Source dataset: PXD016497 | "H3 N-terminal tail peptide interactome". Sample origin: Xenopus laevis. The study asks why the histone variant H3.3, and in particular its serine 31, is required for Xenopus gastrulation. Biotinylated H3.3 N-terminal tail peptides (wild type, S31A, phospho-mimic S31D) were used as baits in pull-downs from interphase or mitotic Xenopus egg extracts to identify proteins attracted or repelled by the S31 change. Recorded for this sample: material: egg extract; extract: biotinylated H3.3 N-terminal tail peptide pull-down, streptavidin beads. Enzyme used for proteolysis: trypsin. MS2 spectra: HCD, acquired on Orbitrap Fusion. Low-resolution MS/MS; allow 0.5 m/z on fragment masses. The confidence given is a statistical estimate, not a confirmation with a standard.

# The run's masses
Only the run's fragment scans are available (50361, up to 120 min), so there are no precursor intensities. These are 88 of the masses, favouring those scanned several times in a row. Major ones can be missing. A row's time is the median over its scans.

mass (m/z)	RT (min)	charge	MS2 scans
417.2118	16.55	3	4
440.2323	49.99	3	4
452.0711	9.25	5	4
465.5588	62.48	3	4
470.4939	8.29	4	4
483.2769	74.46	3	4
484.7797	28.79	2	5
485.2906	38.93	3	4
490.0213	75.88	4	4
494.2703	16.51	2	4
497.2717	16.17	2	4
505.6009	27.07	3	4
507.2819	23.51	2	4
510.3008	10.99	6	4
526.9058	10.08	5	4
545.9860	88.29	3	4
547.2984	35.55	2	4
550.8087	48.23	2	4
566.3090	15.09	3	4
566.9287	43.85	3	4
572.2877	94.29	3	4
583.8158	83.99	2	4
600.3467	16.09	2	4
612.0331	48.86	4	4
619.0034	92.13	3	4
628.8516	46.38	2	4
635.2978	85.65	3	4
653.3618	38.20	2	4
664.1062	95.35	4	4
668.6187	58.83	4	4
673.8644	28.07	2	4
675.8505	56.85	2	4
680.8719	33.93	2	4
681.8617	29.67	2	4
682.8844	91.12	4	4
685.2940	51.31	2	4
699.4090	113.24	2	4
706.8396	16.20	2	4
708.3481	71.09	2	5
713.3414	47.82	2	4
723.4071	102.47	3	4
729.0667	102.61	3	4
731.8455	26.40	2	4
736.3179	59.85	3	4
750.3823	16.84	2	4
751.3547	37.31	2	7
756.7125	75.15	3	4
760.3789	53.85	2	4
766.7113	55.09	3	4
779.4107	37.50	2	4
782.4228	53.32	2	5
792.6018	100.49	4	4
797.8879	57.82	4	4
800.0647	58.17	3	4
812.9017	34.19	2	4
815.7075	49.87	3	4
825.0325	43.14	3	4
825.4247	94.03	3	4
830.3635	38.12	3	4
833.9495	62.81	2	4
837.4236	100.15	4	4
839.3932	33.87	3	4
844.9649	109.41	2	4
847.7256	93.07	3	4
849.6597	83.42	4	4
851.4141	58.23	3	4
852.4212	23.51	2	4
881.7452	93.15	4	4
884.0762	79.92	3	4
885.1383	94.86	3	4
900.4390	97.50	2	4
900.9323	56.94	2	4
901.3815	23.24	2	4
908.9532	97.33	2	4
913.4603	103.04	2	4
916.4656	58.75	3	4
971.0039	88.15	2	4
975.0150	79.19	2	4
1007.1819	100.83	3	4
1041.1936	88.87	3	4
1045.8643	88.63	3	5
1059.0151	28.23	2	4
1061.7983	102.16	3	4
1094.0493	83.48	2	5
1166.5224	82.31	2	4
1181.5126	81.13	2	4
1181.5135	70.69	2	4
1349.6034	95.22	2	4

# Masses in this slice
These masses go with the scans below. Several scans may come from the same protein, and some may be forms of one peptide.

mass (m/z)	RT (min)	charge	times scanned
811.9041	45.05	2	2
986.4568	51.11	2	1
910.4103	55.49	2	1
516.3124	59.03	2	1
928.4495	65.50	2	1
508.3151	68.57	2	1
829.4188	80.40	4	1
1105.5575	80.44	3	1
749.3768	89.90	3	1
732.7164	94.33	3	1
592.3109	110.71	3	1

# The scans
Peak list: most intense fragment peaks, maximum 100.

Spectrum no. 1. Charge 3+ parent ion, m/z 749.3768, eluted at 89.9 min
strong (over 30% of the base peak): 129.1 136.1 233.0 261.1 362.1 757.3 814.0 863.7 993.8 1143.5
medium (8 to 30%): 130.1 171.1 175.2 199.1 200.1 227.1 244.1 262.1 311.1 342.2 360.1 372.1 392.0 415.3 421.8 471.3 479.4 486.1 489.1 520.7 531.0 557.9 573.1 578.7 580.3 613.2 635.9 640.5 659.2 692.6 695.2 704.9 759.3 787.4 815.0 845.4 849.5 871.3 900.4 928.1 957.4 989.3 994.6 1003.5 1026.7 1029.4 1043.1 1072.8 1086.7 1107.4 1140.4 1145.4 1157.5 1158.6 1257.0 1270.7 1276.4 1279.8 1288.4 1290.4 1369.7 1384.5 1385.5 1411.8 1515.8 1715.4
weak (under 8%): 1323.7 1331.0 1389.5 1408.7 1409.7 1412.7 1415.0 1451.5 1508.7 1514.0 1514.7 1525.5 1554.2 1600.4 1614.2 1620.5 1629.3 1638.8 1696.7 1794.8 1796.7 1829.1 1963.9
Best hit: MEMEVLENLQELKELNQR (99%)
Source protein: Splicing factor YJU2 (yju2.L, A0A1L8G899)
Ions assigned:
- 175.2: y1
- 659.2: y5
- 787.4: y6
- 900.4: y7
- 1029.4: y8
- 1157.5: y9
- 1270.7: y10
- 635.9: y10(2+)
- 1384.5: y11
- 1514.0: y12
- 757.3: y12(2+)
- 814.0: y13(2+)
- 863.7: y14(2+)
- 928.1: y15(2+)
- 993.8: y16(2+)
- 261.1: b2
- 392.0: b3
- 233.0: a2
- 1385.5: y11 isotope

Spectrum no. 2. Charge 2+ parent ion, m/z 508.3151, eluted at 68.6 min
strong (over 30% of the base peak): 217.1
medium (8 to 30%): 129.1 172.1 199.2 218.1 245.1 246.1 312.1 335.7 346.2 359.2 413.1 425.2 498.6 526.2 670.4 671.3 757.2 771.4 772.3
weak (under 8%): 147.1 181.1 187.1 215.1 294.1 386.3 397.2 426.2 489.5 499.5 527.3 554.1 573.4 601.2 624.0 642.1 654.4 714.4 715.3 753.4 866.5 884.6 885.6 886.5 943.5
Best hit: MITPTIIKV (99%)
Source protein: Guanidinoacetate N-methyltransferase B (gamt-b, Q5HZ68)
Ions assigned:
- 246.1: y2
- 359.2: y3
- 573.4: y5
- 670.4: y6
- 335.7: y6(2+)
- 771.4: y7
- 386.3: y7(2+)
- 884.6: y8
- 245.1: b2
- 346.2: b3
- 753.4: y7-H2O
- 866.5: y8-H2O
- 425.2: b4-H2O
- 526.2: b5-H2O
- 217.1: a2
- 527.3: b5-H2O isotope

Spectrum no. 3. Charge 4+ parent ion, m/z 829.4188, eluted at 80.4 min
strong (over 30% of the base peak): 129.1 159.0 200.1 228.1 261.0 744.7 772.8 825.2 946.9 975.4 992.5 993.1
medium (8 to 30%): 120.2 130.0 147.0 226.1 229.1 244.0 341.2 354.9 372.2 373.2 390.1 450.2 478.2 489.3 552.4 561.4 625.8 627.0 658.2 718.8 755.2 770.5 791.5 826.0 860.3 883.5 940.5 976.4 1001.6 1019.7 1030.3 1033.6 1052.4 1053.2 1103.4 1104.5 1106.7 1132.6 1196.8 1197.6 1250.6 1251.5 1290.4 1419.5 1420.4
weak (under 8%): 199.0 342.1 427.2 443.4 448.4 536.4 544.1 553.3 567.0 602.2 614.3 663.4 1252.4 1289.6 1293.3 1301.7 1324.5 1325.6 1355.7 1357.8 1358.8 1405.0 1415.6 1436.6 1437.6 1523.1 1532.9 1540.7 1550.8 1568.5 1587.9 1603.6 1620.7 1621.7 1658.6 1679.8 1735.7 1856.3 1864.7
Best hit: NIIHGSDSVESANKEIALWFKDEELVENK (99%)
Source protein: Nucleoside diphosphate kinase A1 (P70010)
Ions assigned:
- 147.0: y1
- 261.0: y2
- 390.1: y3
- 489.3: y4
- 602.2: y5
- 860.3: y7
- 975.4: y8
- 1103.4: y9
- 552.4: y9(2+)
- 1250.6: y10
- 625.8: y10(2+)
- 1436.6: y11
- 718.8: y11(2+)
- 1620.7: y13
- 1053.2: y17(2+)
- 755.2: y19(3+)
- 1196.8: y20(2+)
- 1289.6: y22(2+)
- 992.5: y26(3+)
- 228.1: b2
- 341.2: b3
- 478.2: b4
- 1052.4: b10
- 1324.5: b13
- 791.5: b15(2+)
- 883.5: b17(2+)
- 1106.7: b20(2+)
- 129.1: y1-H2O
- 244.0: y2-NH3
- 372.2: y3-H2O
- 200.1: a2
- 450.2: a4
- 940.5: b18(2+) or y25-H2O(3+)
- 1419.5: y25(2+) or y11-NH3
- 825.2: precursor-H2O(4+)
- 120.2: immonium F
- 159.0: immonium W
- 976.4: y8 isotope
- 1437.6: y11 isotope

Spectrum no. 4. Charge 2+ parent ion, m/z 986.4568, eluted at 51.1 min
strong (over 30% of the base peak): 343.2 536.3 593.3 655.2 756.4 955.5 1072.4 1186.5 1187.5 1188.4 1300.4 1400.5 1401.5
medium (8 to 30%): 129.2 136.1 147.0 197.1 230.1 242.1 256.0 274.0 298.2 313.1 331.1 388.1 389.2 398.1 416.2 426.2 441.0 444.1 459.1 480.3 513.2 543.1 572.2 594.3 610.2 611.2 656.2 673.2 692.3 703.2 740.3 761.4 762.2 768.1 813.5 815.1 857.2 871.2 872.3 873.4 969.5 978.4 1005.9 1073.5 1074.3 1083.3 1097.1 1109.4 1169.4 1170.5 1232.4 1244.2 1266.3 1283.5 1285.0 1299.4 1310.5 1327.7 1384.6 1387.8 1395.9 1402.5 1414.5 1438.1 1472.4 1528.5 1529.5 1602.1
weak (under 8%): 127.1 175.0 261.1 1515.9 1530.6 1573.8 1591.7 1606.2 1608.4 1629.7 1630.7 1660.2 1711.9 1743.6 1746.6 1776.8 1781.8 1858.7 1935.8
Best hit: IGGDTGATINSNDYGFGGQK (99%)
Source protein: Far upstream element-binding protein 1 (fubp1.L, Q6IRB9)
Ions assigned:
- 147.0: y1
- 389.2: y4
- 536.3: y5
- 593.3: y6
- 756.4: y7
- 871.2: y8
- 1072.4: y10
- 1186.5: y11
- 1299.4: y12
- 1400.5: y13
- 1528.5: y15
- 1629.7: y16
- 1858.7: y19
- 343.2: b4
- 444.1: b5
- 572.2: b7
- 673.2: b8
- 1169.4: y11-NH3
- 426.2: b5-H2O
- 655.2: b8-H2O
- 969.5: b11-H2O
- 416.2: a5
- 136.1: immonium Y
- 594.3: y6 isotope
- 656.2: b8-H2O isotope
- 1073.5: y10 isotope
- 1187.5: y11 isotope
- 1401.5: y13 isotope
- 1630.7: y16 isotope

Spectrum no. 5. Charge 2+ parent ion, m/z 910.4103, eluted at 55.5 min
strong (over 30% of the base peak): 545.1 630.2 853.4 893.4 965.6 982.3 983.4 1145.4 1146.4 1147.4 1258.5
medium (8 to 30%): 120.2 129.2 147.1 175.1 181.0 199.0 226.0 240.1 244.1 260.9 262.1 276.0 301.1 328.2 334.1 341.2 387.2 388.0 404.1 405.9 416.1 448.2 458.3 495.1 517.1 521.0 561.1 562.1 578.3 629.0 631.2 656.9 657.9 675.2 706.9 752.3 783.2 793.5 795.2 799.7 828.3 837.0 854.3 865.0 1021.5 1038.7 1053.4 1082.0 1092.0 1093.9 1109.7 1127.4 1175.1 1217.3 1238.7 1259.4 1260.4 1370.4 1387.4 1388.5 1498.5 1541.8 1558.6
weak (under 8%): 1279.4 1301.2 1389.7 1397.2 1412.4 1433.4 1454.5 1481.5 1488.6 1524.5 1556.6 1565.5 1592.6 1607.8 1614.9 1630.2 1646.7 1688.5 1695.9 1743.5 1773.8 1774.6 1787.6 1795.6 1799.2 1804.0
Best hit: GGFGNEIYETNSFQEK (99%)
Source protein: Thymidylate kinase (dtymk.S, A0A1L8G4G1)
Ions assigned:
- 147.1: y1
- 276.0: y2
- 404.1: y3
- 752.3: y6
- 982.3: y8
- 1145.4: y9
- 1258.5: y10
- 630.2: y10(2+)
- 1387.4: y11
- 1558.6: y13
- 262.1: b3
- 562.1: b6
- 675.2: b7
- 387.2: y3-NH3
- 1127.4: y9-H2O
- 244.1: b3-H2O
- 301.1: b4-H2O
- 416.1: b5-NH3
- 545.1: b6-NH3
- 1388.5: a13
- 853.4: y7 or y14(2+)
- 1146.4: y9 isotope
- 1259.4: y10 isotope

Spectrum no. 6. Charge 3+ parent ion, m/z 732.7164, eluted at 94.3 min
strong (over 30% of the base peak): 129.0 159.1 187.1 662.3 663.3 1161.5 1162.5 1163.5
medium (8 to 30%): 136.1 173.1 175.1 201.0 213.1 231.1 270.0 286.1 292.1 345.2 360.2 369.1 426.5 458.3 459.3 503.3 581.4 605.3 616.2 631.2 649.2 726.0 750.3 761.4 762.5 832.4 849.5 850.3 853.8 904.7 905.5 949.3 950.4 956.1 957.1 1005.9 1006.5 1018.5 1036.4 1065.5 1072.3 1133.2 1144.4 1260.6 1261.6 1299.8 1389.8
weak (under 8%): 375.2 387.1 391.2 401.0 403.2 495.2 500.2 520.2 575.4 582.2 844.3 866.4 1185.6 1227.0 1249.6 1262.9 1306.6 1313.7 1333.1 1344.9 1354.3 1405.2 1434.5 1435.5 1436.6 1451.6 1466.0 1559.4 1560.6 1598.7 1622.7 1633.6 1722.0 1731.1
Best hit: SVVTEEYKVPDGMVGFIIGR (99%)
Source protein: Far upstream element-binding protein 1 (fubp1.L, Q6IRB9)
Ions assigned:
- 175.1: y1
- 345.2: y3
- 173.1: y3(2+)
- 458.3: y4
- 605.3: y5
- 662.3: y6
- 761.4: y7
- 949.3: y9
- 1161.5: y11
- 581.4: y11(2+)
- 1260.6: y12
- 631.2: y12(2+)
- 905.5: y16(2+)
- 956.1: y17(2+)
- 1005.9: y18(2+)
- 187.1: b2
- 286.1: b3
- 387.1: b4
- 1435.5: b13
- 369.1: b4-H2O
- 1018.5: b9-NH3
- 159.1: a2
- 832.4: y15-NH3(2+) or y15-H2O(2+)
- 136.1: immonium Y
- 762.5: y7 isotope
- 950.4: y9 isotope
- 1436.6: b13 isotope

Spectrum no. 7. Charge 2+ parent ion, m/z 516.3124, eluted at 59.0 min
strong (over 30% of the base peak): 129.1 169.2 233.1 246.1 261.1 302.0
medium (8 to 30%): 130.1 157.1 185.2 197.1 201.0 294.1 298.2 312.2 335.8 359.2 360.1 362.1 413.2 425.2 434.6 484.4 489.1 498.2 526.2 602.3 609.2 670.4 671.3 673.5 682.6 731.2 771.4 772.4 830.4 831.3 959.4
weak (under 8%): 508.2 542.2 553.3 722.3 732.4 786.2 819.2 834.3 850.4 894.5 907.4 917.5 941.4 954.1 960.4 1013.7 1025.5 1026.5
Compared with scan 2, the neutral mass is about 15.99 Da heavier. The peaks in common include that scan's y2, y3, y6, y6(2+) and y7. Shifted by that mass: that scan's b2 to 261.1, b3 to 362.1.
Best hit: M(ox)ITPTIIKV (90%)
Source protein: Guanidinoacetate N-methyltransferase B (gamt-b, Q5HZ68)
Ions assigned:
- 246.1: y2
- 359.2: y3
- 670.4: y6
- 335.8: y6(2+)
- 771.4: y7
- 261.1: b2
- 362.1: b3
- 542.2: b5-H2O
- 233.1: a2
- 671.3: y6 isotope

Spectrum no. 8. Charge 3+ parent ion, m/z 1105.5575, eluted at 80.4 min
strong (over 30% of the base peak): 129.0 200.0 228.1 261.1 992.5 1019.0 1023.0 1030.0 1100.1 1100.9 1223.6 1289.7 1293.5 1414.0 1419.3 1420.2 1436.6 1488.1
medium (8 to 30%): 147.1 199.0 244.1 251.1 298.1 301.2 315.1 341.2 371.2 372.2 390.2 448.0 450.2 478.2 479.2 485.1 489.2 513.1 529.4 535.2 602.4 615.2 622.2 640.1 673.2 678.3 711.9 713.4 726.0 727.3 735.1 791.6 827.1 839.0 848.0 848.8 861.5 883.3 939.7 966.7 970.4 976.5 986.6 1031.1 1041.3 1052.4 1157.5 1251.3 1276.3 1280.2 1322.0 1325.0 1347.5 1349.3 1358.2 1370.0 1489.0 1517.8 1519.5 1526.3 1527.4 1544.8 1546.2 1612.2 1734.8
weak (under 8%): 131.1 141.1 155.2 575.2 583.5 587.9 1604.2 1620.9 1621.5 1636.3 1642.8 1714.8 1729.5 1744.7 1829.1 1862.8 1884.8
The same neutral mass as scan 3, at another charge and at about the same time. The peaks in common include scan 3's y2, y3, y4, y5, y11, y13, y22(2+) and y26(3+).
Best hit: NIIHGSDSVESANKEIALWFKDEELVENK (99%)
Source protein: Nucleoside diphosphate kinase A1 (P70010)
Ions assigned:
- 147.1: y1
- 261.1: y2
- 131.1: y2(2+)
- 390.2: y3
- 489.2: y4
- 602.4: y5
- 1436.6: y11
- 1620.9: y13
- 1862.8: y15
- 1289.7: y22(2+)
- 1347.5: y23(2+)
- 1419.3: y25(2+)
- 1488.1: y26(2+)
- 992.5: y26(3+)
- 1030.0: y27(3+)
- 228.1: b2
- 341.2: b3
- 478.2: b4
- 535.2: b5
- 622.2: b6
- 1052.4: b10
- 727.3: b14(2+)
- 485.1: b14(3+)
- 791.6: b15(2+)
- 848.0: b16(2+)
- 883.3: b17(2+)
- 1414.0: b25(2+)
- 1019.0: b27(3+)
- 129.0: y1-H2O
- 244.1: y2-NH3
- 372.2: y3-H2O
- 839.0: b16-H2O(2+)
- 200.0: a2

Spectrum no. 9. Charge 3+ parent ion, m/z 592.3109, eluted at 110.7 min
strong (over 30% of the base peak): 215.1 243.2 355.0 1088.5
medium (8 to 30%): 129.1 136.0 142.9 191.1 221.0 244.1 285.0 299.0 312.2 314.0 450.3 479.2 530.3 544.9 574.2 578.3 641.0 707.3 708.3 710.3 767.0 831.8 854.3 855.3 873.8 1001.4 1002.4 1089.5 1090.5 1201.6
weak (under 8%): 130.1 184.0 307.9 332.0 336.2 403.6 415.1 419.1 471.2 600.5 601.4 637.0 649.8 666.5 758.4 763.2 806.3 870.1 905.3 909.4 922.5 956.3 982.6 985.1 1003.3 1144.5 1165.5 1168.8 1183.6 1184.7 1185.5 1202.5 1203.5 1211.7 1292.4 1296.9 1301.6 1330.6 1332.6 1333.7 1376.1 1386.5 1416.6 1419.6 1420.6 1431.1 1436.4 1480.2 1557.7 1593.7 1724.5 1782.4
Best hit: LELSMLSFFEQFRK (99%)
Source protein: Exportin-7-B (xpo7-b, Q569Z2)
Ions assigned:
- 450.3: y3
- 578.3: y4
- 707.3: y5
- 854.3: y6
- 1001.4: y7
- 1088.5: y8
- 544.9: y8(2+)
- 1201.6: y9
- 601.4: y9(2+)
- 1332.6: y10
- 1419.6: y11
- 710.3: y11(2+)
- 767.0: y12(2+)
- 831.8: y13(2+)
- 243.2: b2
- 574.2: b5
- 129.1: y1-H2O
- 1183.6: y9-H2O
- 215.1: a2
- 855.3: y6 isotope
- 1002.4: y7 isotope
- 1089.5: y8 isotope
- 1202.5: y9 isotope
- 1333.7: y10 isotope
- 1420.6: y11 isotope

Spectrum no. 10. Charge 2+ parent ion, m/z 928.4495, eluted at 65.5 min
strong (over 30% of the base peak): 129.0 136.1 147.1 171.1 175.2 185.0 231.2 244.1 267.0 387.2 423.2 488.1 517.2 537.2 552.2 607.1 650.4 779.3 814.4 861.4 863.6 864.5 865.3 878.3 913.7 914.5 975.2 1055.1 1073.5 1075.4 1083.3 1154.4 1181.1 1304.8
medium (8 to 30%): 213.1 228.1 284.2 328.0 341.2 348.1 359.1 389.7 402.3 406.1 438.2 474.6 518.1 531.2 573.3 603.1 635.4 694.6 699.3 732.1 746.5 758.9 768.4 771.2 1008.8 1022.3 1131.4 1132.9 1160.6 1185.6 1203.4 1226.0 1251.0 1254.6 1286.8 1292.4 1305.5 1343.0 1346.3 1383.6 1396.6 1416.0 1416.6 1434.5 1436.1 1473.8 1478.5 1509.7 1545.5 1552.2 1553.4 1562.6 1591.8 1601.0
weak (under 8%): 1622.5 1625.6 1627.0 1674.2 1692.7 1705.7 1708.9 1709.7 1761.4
Best hit: M(ox)FQETQTPQLVDAGFK (98%)
Source protein: Guanidinoacetate N-methyltransferase B (gamt-b, Q5HZ68)
Ions assigned:
- 147.1: y1
- 537.2: y5
- 1075.4: y10
- 1304.8: y12
- 1708.9: y15
- 423.2: b3
- 552.2: b4
- 1434.5: b12
- 1562.6: b14
- 1709.7: b15
- 129.0: y1-H2O
- 1185.6: y11-H2O
- 406.1: b3-NH3
- 1416.6: b12-H2O
- 1692.7: b15-NH3
- 267.0: a2
- 1203.4: b10-NH3 or y11

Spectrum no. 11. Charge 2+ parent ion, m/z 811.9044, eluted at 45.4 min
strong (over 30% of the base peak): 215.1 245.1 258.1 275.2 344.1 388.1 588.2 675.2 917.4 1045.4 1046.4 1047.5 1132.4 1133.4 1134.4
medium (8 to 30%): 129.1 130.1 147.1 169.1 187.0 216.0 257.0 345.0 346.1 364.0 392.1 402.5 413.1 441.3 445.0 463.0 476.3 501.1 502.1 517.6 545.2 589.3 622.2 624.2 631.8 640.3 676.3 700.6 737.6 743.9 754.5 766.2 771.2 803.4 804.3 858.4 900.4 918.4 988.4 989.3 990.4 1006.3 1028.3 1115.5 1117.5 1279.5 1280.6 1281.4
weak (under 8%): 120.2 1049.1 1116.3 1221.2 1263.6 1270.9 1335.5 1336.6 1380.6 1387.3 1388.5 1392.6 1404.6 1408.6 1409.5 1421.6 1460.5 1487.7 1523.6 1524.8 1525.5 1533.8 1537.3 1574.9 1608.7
Best hit: VDEFSGANQSSLIQK (99%)
Source protein: MGC80314 protein (XB5909790.S, Q6GQ64)
Ions assigned:
- 275.2: y2
- 388.1: y3
- 501.1: y4
- 588.2: y5
- 675.2: y6
- 803.4: y7
- 917.4: y8
- 988.4: y9
- 1045.4: y10
- 1132.4: y11
- 1279.5: y12
- 640.3: y12(2+)
- 1408.6: y13
- 1523.6: y14
- 215.1: b2
- 344.1: b3
- 257.0: y2-H2O
- 900.4: y8-NH3
- 1115.5: y11-NH3
- 187.0: a2
- 463.0: a4
- 502.1: y4 isotope
- 589.3: y5 isotope
- 676.3: y6 isotope
- 918.4: y8 isotope
- 989.3: y9 isotope
- 1046.4: y10 isotope
- 1116.3: y11-NH3 isotope
- 1133.4: y11 isotope
- 1280.6: y12 isotope
- 1524.8: y14 isotope

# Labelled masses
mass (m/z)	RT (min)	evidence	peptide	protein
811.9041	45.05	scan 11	VDEFSGANQSSLIQK	MGC80314 protein (Q6GQ64)
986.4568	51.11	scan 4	IGGDTGATINSNDYGFGGQK	fubp1.L
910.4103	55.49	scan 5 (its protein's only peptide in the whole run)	GGFGNEIYETNSFQEK	dtymk.S (rests on one peptide)
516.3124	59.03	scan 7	M(ox)ITPTIIKV	gamt-b
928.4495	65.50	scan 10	M(ox)FQETQTPQLVDAGFK	gamt-b
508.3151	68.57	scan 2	MITPTIIKV	gamt-b
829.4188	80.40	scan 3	NIIHGSDSVESANKEIALWFKDEELVENK	Nucleoside diphosphate kinase A1 (P70010)
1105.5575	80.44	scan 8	NIIHGSDSVESANKEIALWFKDEELVENK	Nucleoside diphosphate kinase A1 (P70010)
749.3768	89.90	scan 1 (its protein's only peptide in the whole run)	MEMEVLENLQELKELNQR	yju2.L (rests on one peptide)
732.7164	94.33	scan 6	SVVTEEYKVPDGMVGFIIGR	fubp1.L
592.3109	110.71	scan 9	LELSMLSFFEQFRK	xpo7-b

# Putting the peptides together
- Scans 2, 7 and 10: 2 peptides of Guanidinoacetate N-methyltransferase B (gamt-b, Q5HZ68). These scans cover residues 185-200 and 225-233 of its 233 residues.
- Scans 4 and 6: 2 peptides of Far upstream element-binding protein 1 (fubp1.L, Q6IRB9). These scans cover residues 34-53 and 87-106 of its 653 residues.